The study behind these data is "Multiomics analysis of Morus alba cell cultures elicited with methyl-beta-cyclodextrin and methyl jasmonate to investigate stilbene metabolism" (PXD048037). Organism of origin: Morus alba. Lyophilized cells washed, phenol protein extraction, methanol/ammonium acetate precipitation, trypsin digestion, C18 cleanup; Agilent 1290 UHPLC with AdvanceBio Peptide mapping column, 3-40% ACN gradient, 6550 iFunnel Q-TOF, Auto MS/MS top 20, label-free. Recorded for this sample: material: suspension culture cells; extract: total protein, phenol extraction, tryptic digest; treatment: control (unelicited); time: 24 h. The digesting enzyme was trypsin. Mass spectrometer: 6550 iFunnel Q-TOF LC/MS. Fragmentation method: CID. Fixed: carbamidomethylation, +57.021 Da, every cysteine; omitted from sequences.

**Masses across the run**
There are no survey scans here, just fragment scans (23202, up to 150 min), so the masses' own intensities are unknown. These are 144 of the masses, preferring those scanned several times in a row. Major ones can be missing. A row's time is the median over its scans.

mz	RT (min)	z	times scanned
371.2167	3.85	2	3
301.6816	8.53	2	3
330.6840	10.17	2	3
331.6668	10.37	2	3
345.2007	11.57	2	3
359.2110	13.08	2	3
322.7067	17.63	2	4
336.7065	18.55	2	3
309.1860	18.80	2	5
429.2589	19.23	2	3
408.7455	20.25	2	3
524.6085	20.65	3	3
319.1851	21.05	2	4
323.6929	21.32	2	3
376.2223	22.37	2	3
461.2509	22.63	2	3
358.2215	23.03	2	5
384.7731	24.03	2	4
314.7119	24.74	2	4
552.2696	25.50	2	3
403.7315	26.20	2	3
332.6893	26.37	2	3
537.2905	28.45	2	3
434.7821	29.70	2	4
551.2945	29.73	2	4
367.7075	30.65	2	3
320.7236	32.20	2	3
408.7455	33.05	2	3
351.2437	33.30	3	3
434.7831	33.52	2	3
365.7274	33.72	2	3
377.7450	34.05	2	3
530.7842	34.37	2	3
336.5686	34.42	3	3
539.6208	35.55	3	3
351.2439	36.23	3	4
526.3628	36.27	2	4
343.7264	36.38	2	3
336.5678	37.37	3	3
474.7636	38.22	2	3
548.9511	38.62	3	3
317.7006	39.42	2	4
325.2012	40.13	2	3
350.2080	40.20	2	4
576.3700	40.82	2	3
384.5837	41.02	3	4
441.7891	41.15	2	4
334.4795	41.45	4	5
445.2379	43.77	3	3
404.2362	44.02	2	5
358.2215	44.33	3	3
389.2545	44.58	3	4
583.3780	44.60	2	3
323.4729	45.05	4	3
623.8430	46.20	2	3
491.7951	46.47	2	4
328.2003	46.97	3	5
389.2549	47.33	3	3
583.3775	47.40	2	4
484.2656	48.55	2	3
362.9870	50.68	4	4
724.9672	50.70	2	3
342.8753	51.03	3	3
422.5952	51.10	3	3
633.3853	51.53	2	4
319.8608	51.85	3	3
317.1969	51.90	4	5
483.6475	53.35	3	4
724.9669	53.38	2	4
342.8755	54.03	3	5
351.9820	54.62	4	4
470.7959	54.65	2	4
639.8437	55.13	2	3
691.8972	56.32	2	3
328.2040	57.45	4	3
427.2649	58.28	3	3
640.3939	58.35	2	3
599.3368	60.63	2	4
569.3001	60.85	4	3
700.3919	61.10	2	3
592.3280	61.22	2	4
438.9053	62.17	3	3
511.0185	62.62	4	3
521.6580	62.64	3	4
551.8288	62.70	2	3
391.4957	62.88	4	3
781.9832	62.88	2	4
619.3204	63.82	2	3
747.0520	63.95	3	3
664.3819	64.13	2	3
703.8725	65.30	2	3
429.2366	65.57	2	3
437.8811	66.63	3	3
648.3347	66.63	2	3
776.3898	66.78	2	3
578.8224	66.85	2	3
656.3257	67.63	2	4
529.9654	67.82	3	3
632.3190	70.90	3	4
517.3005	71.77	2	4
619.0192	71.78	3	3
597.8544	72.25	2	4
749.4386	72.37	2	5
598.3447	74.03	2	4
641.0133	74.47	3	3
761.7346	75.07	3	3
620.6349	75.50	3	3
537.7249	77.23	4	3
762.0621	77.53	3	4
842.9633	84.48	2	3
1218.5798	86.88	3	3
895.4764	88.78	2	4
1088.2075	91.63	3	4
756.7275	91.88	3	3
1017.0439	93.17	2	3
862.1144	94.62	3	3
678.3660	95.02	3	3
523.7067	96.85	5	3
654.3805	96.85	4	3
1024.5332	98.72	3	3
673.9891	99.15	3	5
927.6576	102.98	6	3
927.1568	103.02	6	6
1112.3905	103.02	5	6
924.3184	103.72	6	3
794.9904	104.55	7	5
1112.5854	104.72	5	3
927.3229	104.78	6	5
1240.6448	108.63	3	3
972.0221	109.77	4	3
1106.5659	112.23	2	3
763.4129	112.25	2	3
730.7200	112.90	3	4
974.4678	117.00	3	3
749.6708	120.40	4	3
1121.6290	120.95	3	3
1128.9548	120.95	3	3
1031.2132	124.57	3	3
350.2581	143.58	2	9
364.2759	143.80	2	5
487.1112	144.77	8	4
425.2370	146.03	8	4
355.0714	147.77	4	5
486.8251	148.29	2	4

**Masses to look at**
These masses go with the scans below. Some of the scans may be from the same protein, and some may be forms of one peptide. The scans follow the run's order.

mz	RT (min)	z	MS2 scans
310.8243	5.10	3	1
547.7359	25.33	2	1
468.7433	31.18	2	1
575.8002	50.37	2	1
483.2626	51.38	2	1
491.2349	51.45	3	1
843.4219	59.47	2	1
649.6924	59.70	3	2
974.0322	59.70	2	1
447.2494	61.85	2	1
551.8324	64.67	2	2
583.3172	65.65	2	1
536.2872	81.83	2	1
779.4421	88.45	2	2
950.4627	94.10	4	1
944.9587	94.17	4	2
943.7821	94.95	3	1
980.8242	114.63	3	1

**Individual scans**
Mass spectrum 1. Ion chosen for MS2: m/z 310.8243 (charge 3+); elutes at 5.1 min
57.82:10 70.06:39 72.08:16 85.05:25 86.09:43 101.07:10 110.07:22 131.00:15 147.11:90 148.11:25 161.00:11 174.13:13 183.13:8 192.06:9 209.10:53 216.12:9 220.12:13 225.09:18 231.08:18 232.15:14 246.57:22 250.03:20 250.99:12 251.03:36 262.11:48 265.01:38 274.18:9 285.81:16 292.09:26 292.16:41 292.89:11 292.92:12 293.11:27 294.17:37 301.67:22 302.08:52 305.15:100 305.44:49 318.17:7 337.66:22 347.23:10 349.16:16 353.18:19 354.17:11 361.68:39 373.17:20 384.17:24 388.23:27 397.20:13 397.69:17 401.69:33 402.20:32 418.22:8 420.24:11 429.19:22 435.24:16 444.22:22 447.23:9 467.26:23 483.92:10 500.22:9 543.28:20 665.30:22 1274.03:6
Best hit: HAYQHFK
Reliability: 95%
Competing matches: none found
Identified fragments: 147.11 [y(1)], 148.11 [y(1) iso1], 209.10 [b(2)], 294.17 [y(2)], 361.68 [y(5)++], 397.20 [y(6)++], 429.19 [YQH internal], 500.22 [b(4)]

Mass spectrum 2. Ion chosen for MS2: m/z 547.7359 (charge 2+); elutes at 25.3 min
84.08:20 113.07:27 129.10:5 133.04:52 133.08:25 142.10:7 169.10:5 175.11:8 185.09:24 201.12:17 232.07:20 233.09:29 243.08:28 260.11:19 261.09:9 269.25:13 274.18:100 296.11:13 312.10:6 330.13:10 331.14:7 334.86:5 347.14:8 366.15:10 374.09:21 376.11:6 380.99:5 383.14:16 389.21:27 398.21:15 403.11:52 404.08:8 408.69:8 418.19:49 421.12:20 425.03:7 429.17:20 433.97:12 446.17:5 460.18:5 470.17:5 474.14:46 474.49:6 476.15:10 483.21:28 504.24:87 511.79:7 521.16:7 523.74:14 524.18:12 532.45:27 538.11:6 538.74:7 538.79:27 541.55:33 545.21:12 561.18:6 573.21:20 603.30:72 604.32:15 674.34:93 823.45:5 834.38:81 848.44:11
Best hit: EMCAVDDVR
Reliability: 99%
Competing matches: none found
Identified fragments: 233.09 [a(2)], 243.08 [b(2)-H2O], 261.09 [b(2)], 274.18 [y(2)], 330.13 [VDD internal], 331.14 [CAV internal], 389.21 [y(3)], 403.11 [b(3)-H2O], 408.69 [y(7)-H2O++], 421.12 [b(3)], 446.17 [CAVD internal], 474.14 [b(4)-H2O], 483.21 [y(8)++], 504.24 [y(4)], 573.21 [b(5)-H2O], 603.30 [y(5)], 674.34 [y(6)], 834.38 [y(7)]

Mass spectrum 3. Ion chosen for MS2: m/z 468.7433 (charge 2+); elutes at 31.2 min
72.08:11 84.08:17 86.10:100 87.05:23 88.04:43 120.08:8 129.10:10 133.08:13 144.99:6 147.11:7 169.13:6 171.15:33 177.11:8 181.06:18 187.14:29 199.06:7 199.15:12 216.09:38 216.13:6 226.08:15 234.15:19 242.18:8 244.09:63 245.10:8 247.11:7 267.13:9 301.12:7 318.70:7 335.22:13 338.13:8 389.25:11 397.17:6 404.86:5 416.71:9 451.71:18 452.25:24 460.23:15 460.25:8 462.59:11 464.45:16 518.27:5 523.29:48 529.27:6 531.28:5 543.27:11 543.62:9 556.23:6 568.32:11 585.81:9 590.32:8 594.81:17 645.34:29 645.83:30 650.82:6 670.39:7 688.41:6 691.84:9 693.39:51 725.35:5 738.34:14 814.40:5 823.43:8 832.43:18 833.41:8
Best hit: NEGLAFASK
Reliability: 99%
Competing matches: none found
Identified fragments: 84.08 [K-NH3 immonium], 86.10 [L/I immonium], 120.08 [F immonium], 129.10 [y(1)-H2O], 147.11 [y(1)], 216.09 [a(2)], 226.08 [b(2)-H2O], 234.15 [y(2)], 244.09 [b(2)], 301.12 [b(3)], 397.17 [b(4)-NH3], 452.25 [y(4)], 460.23 [precursor-NH3++], 523.29 [y(5)], 693.39 [y(7)]

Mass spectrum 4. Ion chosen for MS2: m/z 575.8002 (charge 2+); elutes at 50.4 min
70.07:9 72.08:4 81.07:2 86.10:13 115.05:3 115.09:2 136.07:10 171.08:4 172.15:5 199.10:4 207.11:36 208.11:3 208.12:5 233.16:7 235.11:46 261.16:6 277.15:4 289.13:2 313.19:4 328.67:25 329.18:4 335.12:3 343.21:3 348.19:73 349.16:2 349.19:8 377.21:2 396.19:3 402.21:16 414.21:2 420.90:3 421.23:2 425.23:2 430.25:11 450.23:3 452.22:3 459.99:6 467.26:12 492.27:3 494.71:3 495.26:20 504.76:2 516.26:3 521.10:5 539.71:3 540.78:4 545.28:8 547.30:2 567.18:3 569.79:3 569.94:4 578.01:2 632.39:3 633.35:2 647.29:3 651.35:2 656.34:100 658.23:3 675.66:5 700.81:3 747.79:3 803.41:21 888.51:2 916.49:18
Best hit: AYLFPESPAR
Reliability: 98%
Competing matches: none found
Identified fragments: 70.07 [P immonium], 86.10 [L/I immonium], 136.07 [Y immonium], 207.11 [a(2)], 208.11 [a(2) iso1], 235.11 [b(2)], 261.16 [LF internal], 328.67 [y(6)++], 343.21 [y(3)], 348.19 [b(3)], 402.21 [y(7)++], 430.25 [y(4)], 450.23 [y(8)-NH3++], 495.26 [b(4)], 656.34 [y(6)], 803.41 [y(7)], 916.49 [y(8)]

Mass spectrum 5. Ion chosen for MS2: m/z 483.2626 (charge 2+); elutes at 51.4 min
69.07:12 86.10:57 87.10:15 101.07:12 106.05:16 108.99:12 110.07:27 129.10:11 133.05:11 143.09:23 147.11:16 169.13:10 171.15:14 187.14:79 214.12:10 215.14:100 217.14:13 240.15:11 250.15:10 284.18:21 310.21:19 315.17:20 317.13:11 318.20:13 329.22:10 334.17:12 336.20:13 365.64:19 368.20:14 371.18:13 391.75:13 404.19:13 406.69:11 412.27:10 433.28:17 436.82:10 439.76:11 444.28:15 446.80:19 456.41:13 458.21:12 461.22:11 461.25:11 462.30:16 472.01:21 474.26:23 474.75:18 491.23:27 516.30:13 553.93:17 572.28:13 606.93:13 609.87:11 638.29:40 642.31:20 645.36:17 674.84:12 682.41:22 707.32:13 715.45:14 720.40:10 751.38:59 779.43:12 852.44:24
Best hit: LTLFSPCK
Reliability: 99%
Competing matches: none found
Identified fragments: 86.10 [L/I immonium], 147.11 [y(1)], 187.14 [a(2)], 215.14 [b(2)], 310.21 [b(3)-H2O], 404.19 [y(3)], 474.26 [precursor-H2O++], 474.75 [precursor-NH3++], 491.23 [y(4)], 638.29 [y(5)], 751.38 [y(6)], 852.44 [y(7)]

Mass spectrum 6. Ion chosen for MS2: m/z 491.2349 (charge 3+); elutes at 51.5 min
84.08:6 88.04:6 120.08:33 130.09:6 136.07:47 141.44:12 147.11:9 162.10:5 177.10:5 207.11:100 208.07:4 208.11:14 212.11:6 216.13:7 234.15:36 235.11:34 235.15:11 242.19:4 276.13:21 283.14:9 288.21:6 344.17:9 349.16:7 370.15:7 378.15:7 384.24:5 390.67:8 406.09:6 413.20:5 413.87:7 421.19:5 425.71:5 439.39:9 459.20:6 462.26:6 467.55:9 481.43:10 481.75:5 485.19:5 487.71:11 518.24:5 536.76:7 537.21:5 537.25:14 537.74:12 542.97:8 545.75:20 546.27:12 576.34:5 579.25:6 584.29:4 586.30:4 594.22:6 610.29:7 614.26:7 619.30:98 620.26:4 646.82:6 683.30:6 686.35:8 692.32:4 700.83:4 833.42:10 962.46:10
Best hit: AYFQEFSHLDSK
Reliability: 99%
Competing matches: none found
Identified fragments: 88.04 [D immonium], 120.08 [F immonium], 130.09 [y(1)-NH3], 136.07 [Y immonium], 147.11 [y(1)], 207.11 [a(2)], 234.15 [y(2)], 235.11 [b(2)], 276.13 [FQ internal], 462.26 [y(4)], 467.55 [y(11)+++], 536.76 [y(9)-H2O++], 537.25 [y(9)-NH3++], 545.75 [y(9)++], 610.29 [y(10)-H2O++], 619.30 [y(10)++], 686.35 [y(6)], 692.32 [y(11)-NH3++], 700.83 [y(11)++], 833.42 [y(7)], 962.46 [y(8)]

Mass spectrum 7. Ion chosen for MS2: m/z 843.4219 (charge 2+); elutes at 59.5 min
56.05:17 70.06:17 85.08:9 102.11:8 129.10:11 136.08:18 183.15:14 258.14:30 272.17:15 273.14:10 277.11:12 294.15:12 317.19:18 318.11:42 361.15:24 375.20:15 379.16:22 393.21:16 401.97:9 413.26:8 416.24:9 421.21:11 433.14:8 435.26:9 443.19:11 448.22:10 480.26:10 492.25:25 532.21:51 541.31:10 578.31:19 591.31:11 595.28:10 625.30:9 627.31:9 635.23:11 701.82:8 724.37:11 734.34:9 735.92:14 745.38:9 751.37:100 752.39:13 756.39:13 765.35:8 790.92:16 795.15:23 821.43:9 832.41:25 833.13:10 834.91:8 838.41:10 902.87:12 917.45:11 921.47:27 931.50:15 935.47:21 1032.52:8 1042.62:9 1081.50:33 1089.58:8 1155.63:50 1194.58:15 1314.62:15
Best hit: LGSYALCGLPSSYAAR
Reliability: 99%
Competing matches: none found
Identified fragments: 70.06 [P immonium], 136.08 [Y immonium], 258.14 [b(3)], 317.19 [y(3)], 393.21 [a(4)], 421.21 [b(4)], 480.26 [y(4)], 492.25 [b(5)], 734.34 [y(7)-NH3], 751.37 [y(7)], 765.35 [b(7)], 834.91 [precursor-NH3++], 917.45 [b(9)-H2O], 921.47 [y(9)], 935.47 [b(9)], 1032.52 [b(10)], 1081.50 [y(10)], 1194.58 [y(11)]

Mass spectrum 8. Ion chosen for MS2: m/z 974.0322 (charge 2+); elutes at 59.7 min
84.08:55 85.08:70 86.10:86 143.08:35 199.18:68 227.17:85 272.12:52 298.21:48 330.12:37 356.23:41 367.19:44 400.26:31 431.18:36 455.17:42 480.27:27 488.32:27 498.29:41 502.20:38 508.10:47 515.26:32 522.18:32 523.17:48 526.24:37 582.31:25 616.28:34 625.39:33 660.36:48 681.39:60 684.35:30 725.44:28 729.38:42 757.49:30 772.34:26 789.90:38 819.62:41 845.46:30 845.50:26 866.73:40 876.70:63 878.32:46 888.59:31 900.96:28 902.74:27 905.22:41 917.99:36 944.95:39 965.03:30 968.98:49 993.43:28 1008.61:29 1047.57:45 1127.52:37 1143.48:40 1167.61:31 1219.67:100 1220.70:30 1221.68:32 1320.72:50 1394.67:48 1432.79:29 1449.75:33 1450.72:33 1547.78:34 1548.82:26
Best hit: LIAAEETPDGGLVGHLQVK
Reliability: 99%
Competing matches: none found
Identified fragments: 86.10 [L/I immonium], 199.18 [a(2)], 227.17 [b(2)], 298.21 [b(3)], 330.12 [AEE internal], 480.27 [b(5)-H2O], 498.29 [b(5)], 681.39 [y(6)], 789.90 [y(15)++], 900.96 [b(18)++], 965.03 [precursor-H2O++], 1167.61 [b(12)], 1219.67 [y(12)], 1320.72 [y(13)], 1449.75 [y(14)]

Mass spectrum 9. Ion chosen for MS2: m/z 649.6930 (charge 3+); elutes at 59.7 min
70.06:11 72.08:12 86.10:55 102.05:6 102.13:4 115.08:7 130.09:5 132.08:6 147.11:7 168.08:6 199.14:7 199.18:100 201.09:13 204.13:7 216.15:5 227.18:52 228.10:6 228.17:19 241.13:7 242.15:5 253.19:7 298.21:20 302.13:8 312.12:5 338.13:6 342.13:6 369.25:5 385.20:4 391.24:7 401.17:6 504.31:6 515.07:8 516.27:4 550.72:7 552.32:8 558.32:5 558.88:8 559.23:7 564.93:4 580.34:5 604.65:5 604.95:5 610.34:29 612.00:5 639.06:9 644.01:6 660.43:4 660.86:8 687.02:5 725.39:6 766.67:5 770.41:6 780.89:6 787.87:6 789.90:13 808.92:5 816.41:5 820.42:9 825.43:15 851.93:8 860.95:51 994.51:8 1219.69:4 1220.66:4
Same neutral mass as scan 8, in a different charge state and at about the same time. The peaks in common include scan 8's b(2), b(3), y(12) and y(15)++.
Best hit: LIAAEETPDGGLVGHLQVK
Reliability: 99%
Competing matches: none found
Identified fragments: 70.06 [P immonium], 72.08 [V immonium], 86.10 [L/I immonium], 130.09 [y(1)-NH3], 147.11 [y(1)], 199.18 [a(2)], 201.09 [AE internal], 227.18 [b(2)], 298.21 [b(3)], 369.25 [b(4)], 401.17 [AAEE internal], 504.31 [y(10)++], 610.34 [y(12)++], 612.00 [y(18)+++], 644.01 [precursor-NH3+++], 660.86 [y(13)++], 725.39 [y(14)++], 789.90 [y(15)++], 816.41 [y(16)-H2O++], 825.43 [b(8)], 851.93 [y(17)-H2O++], 860.95 [y(17)++], 1219.69 [y(12)]

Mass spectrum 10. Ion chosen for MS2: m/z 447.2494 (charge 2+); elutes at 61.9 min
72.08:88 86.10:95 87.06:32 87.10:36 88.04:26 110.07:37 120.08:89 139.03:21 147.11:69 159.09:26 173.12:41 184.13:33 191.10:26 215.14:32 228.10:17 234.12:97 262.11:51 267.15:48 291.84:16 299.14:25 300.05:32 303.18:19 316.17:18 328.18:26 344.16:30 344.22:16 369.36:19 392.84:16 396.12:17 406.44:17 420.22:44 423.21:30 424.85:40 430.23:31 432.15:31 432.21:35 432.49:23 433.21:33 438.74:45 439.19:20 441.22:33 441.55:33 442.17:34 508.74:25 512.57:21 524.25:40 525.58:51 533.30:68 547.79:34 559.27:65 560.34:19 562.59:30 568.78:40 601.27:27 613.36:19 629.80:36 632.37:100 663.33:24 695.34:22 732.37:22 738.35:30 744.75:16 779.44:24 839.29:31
Best hit: NFVLSWK
Reliability: 98%
Competing matches: none found
Identified fragments: 72.08 [V immonium], 86.10 [L/I immonium], 87.06 [a(1)], 120.08 [F immonium], 147.11 [y(1)], 159.09 [W immonium], 234.12 [a(2)], 262.11 [b(2)], 316.17 [y(2)-NH3], 344.16 [b(3)-NH3], 420.22 [y(3)], 533.30 [y(4)], 632.37 [y(5)], 779.44 [y(6)]

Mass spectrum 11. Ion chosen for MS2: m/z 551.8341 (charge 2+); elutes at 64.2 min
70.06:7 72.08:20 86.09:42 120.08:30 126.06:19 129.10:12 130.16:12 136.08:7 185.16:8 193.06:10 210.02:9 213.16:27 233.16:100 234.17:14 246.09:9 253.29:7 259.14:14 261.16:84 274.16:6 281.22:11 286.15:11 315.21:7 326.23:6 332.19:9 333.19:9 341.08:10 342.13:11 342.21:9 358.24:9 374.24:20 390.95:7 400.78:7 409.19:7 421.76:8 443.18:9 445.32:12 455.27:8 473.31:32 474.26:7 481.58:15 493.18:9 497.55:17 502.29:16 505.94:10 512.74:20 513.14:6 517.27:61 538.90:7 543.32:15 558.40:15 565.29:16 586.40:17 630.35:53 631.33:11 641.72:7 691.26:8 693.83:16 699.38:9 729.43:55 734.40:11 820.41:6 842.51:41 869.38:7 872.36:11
Best hit: LFIVIGAGGAGK
Reliability: 90%
Competing matches: none found
Identified fragments: 72.08 [V immonium], 86.09 [L/I immonium], 120.08 [F immonium], 129.10 [y(1)-H2O], 233.16 [a(2)], 259.14 [y(7)++], 261.16 [b(2)], 332.19 [y(4)], 374.24 [b(3)], 421.76 [y(10)++], 473.31 [b(4)], 517.27 [y(7)], 543.32 [precursor-NH3++], 558.40 [a(5)], 586.40 [b(5)], 630.35 [y(8)], 729.43 [y(9)], 842.51 [y(10)]

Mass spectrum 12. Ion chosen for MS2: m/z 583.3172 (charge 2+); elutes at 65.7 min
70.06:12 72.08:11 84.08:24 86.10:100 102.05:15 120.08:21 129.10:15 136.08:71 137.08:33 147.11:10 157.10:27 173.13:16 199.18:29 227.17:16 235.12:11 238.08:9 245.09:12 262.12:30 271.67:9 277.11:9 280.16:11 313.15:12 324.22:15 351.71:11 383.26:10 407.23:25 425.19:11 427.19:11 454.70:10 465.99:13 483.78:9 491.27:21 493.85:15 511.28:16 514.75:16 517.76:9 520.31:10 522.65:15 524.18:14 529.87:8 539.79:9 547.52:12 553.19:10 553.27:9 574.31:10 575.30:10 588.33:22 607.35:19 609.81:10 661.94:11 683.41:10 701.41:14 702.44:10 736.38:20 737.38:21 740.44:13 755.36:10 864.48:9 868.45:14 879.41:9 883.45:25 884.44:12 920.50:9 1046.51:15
Best hit: SPILFNEAFK
Reliability: 90%
Competing matches: none found
Identified fragments: 70.06 [P immonium], 86.10 [L/I immonium], 120.08 [F immonium], 129.10 [y(1)-H2O], 147.11 [y(1)], 157.10 [a(2)], 491.27 [y(8)++], 574.31 [precursor-H2O++], 755.36 [y(6)], 868.45 [y(7)]

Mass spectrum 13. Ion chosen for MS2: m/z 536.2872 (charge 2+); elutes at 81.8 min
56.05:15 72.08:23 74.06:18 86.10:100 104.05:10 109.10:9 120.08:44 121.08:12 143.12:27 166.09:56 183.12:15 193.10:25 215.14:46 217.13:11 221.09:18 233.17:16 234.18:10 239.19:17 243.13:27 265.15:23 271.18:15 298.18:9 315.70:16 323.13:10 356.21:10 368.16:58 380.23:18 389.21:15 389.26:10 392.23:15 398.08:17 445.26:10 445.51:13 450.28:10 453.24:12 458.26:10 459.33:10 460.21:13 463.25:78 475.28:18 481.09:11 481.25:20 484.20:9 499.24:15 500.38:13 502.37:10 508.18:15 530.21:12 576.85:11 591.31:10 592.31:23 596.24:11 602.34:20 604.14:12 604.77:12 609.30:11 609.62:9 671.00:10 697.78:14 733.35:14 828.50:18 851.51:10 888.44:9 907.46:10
Best hit: no peptide assigned

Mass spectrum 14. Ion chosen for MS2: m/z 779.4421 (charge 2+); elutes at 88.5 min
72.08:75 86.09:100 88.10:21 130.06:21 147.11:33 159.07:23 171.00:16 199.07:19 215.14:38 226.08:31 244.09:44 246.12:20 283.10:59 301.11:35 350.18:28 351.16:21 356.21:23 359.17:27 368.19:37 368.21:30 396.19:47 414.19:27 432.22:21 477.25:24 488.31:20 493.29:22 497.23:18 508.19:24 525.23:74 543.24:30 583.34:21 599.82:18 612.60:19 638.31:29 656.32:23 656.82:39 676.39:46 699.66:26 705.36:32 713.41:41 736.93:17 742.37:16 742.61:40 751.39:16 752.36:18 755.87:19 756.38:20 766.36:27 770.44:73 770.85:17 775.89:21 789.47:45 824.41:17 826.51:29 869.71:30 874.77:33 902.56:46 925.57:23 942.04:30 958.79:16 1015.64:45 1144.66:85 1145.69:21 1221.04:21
Best hit: ENGIELILSTEIVK
Reliability: 99%
Competing matches: none found
Identified fragments: 72.08 [V immonium], 86.09 [L/I immonium], 147.11 [y(1)], 226.08 [b(2)-H2O], 244.09 [b(2)], 283.10 [b(3)-H2O], 301.11 [b(3)], 356.21 [IEL internal], 396.19 [b(4)-H2O], 414.19 [b(4)], 488.31 [y(4)], 525.23 [b(5)-H2O], 543.24 [b(5)], 638.31 [b(6)-H2O], 656.32 [b(6)], 676.39 [y(6)], 751.39 [b(7)-H2O], 770.44 [precursor-H2O++], 789.47 [y(7)], 902.56 [y(8)], 1015.64 [y(9)], 1144.66 [y(10)]

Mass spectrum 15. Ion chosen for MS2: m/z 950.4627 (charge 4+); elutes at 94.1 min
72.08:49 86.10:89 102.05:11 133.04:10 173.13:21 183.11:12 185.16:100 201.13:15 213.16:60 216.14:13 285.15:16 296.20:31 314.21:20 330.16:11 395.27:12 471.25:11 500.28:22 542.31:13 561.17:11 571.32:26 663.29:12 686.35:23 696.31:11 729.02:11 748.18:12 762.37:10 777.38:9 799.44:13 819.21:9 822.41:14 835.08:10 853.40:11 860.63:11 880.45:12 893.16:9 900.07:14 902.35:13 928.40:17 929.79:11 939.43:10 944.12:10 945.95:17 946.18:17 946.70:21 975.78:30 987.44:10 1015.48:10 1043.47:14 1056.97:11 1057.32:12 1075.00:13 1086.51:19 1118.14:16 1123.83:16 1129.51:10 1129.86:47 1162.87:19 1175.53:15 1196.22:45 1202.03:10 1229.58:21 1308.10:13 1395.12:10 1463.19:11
Best hit: LVTVEEGFPQHGVGAEICASVVEDSFGYLDAPVER, carrying a sodium ion in place of a proton (+21.982 Da) at an undetermined site
Reliability: 40%
Competing matches: none found
Identified fragments: 72.08 [V immonium], 86.10 [L/I immonium], 133.04 [C(cam) immonium], 185.16 [a(2)], 213.16 [b(2)], 296.20 [b(3)-H2O], 314.21 [b(3)], 395.27 [b(4)-H2O], 500.28 [y(4)], 542.31 [b(5)], 571.32 [y(5)], 686.35 [y(6)], 799.44 [y(7)], 945.95 [precursor-H2O++++], 946.18 [precursor-NH3++++], 1043.47 [y(29)+++], 1086.51 [y(30)+++], 1129.51 [y(31)+++], 1196.22 [y(33)+++], 1308.10 [b(25)-H2O++]

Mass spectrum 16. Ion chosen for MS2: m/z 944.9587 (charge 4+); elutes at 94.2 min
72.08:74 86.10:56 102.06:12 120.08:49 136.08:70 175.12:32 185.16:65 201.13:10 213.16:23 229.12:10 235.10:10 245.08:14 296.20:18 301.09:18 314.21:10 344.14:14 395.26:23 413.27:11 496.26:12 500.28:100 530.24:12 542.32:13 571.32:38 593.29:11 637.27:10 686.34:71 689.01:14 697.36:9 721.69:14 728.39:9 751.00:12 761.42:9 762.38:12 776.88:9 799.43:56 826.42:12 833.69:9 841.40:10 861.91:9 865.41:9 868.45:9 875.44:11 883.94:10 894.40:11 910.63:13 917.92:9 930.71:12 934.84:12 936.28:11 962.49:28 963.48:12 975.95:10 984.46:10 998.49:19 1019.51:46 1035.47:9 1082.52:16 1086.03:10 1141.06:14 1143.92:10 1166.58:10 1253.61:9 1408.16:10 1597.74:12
Best hit: LVTVEEGFPQHGVGAEICASVVEDSFGYLDAPVER
Reliability: 90%
Competing matches: none found
Identified fragments: 72.08 [V immonium], 86.10 [L/I immonium], 102.06 [E immonium], 120.08 [F immonium], 136.08 [Y immonium], 175.12 [y(1)], 185.16 [a(2)], 213.16 [b(2)], 245.08 [ED internal], 296.20 [b(3)-H2O], 314.21 [b(3)], 344.14 [VED internal], 395.26 [b(4)-H2O], 413.27 [b(4)], 500.28 [y(4)], 542.32 [b(5)], 571.32 [y(5)], 686.34 [y(6)], 697.36 [b(13)++], 728.39 [b(7)], 799.43 [y(7)], 875.44 [b(8)], 962.49 [y(8)], 1019.51 [y(9)], 1082.52 [b(21)-NH3++], 1166.58 [y(10)], 1253.61 [y(11)], 1408.16 [b(27)++]

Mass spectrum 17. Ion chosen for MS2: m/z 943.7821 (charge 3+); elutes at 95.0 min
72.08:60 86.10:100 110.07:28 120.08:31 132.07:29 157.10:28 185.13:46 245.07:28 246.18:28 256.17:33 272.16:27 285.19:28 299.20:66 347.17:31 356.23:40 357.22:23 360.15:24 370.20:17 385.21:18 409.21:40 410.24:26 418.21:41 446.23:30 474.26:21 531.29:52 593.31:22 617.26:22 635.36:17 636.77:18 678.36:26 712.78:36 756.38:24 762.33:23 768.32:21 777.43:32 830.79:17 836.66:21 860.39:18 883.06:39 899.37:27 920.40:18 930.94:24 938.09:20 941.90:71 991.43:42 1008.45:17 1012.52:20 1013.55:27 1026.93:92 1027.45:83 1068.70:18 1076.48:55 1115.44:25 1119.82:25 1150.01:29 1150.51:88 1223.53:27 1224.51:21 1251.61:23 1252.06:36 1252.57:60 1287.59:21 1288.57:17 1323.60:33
Best hit: IAAAGFFVAVPDFVHGDPYDSEDFSR
Reliability: 90%
Competing matches: none found
Identified fragments: 72.08 [V immonium], 86.10 [L/I immonium], 110.07 [H immonium], 120.08 [F immonium], 185.13 [b(2)], 256.17 [b(3)], 347.17 [AAGF internal], 409.21 [y(3)], 531.29 [b(6)], 678.36 [b(7)], 712.78 [y(12)++], 762.33 [y(13)++], 777.43 [b(8)], 938.09 [precursor-NH3+++], 941.90 [y(16)++], 991.43 [y(17)++], 1026.93 [y(18)++], 1076.48 [y(19)++], 1150.01 [y(20)++], 1223.53 [y(21)++], 1252.06 [y(22)++], 1252.57 [y(22)++ iso1], 1287.59 [y(23)++]

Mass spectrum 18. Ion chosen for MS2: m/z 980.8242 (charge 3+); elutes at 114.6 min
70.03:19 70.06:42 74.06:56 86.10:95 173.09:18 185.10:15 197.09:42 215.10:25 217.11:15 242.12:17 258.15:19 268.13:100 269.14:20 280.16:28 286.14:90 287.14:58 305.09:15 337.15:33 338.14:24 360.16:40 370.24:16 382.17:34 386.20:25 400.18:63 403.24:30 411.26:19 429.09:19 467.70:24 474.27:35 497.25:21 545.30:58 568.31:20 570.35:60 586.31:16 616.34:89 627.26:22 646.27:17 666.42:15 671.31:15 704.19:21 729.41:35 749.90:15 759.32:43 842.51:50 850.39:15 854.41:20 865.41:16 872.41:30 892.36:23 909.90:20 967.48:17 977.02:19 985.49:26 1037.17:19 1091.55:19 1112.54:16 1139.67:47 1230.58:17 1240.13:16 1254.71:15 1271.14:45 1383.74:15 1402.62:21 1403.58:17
Best hit: (ac)-ATANPFDLLLDDDNEDPSLLIAAAQQK
Reliability: 99%
Competing matches: none found
Identified fragments: 70.06 [P immonium], 74.06 [y(1)++], 86.10 [L/I immonium], 173.09 [TA internal], 197.09 [b(2)-H2O], 215.10 [b(2)], 258.15 [a(3)], 268.13 [b(3)-H2O], 286.14 [b(3)], 287.14 [TAN internal], 360.16 [PFD internal], 382.17 [b(4)-H2O], 386.20 [y(3)-NH3], 400.18 [b(4)], 403.24 [y(3)], 411.26 [PSLL internal], 474.27 [y(4)], 545.30 [y(5)], 570.35 [y(11)++], 616.34 [y(6)], 729.41 [y(7)], 759.32 [b(7)], 842.51 [y(8)], 854.41 [b(8)-H2O], 872.41 [b(8)], 967.48 [b(9)-H2O], 985.49 [b(9)], 1091.55 [y(20)++], 1139.67 [y(11)], 1254.71 [y(12)], 1271.14 [y(23)++], 1383.74 [y(13)]

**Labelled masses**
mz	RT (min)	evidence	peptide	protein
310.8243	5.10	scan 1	HAYQHFK	Aspartyl aminopeptidase (W9S8L4)
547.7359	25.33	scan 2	EMCAVDDVR	Aspartyl aminopeptidase (W9S8L4)
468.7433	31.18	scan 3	NEGLAFASK	monodehydroascorbate reductase (NADH) (W9QI51)
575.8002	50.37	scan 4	AYLFPESPAR	monodehydroascorbate reductase (NADH) (W9QI51)
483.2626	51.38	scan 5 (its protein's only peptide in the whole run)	LTLFSPCK	CMK (rests on one peptide)
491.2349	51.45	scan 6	AYFQEFSHLDSK	Aspartyl aminopeptidase (W9S8L4)
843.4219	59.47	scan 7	LGSYALCGLPSSYAAR	3-isopropylmalate dehydratase small subunit (W9RQ13)
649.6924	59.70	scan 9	LIAAEETPDGGLVGHLQVK	alpha-D-xyloside xylohydrolase (W9SB70)
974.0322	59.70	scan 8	LIAAEETPDGGLVGHLQVK	alpha-D-xyloside xylohydrolase (W9SB70)
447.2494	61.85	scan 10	NFVLSWK	alpha-D-xyloside xylohydrolase (W9SB70)
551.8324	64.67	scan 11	LFIVIGAGGAGK	Bifunctional 3-dehydroquinate dehydratase/shikimate dehydrogenase (W9RA22)
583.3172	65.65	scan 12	SPILFNEAFK	Bifunctional 3-dehydroquinate dehydratase/shikimate dehydrogenase (W9RA22)
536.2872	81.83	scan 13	unlabelled	-
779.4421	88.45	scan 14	ENGIELILSTEIVK	monodehydroascorbate reductase (NADH) (W9QI51)
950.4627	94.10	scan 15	LVTVEEGFPQHGVGAEICASVVEDSFGYLDAPVER with a sodium ion in place of a proton (+21.982 Da); the site is not settled (only a guess)	Pyruvate dehydrogenase E1 component subunit beta (W9QLJ3), if the peptide is right
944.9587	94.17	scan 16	LVTVEEGFPQHGVGAEICASVVEDSFGYLDAPVER	Pyruvate dehydrogenase E1 component subunit beta (W9QLJ3)
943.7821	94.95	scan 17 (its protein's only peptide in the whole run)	IAAAGFFVAVPDFVHGDPYDSEDFSR	Dienelactone hydrolase domain-containing protein (W9RWJ6) (rests on one peptide)
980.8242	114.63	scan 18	(ac)-ATANPFDLLLDDDNEDPSLLIAAAQQK	Hyaluronan/mRNA-binding protein domain-containing protein (W9RPW5)

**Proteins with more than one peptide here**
- Scans 1, 2 and 6: 3 peptides of Aspartyl aminopeptidase (L484_002684, W9S8L4, Morus notabilis). These scans cover residues 476-503 of its 507 residues.
- Scans 3, 4 and 14: 3 peptides of monodehydroascorbate reductase (NADH) (L484_013778, W9QI51, Morus notabilis). These scans cover residues 53-62, 84-97 and 453-461 of its 462 residues.
- Scans 8, 9 and 10: 2 peptides of alpha-D-xyloside xylohydrolase (L484_014667, W9SB70, Morus notabilis). These scans cover residues 40-58 and 921-927 of its 932 residues.
- Scans 11 and 12: 2 peptides of Bifunctional 3-dehydroquinate dehydratase/shikimate dehydrogenase (L484_006716, W9RA22, Morus notabilis). These scans cover residues 238-247 and 353-364 of its 622 residues.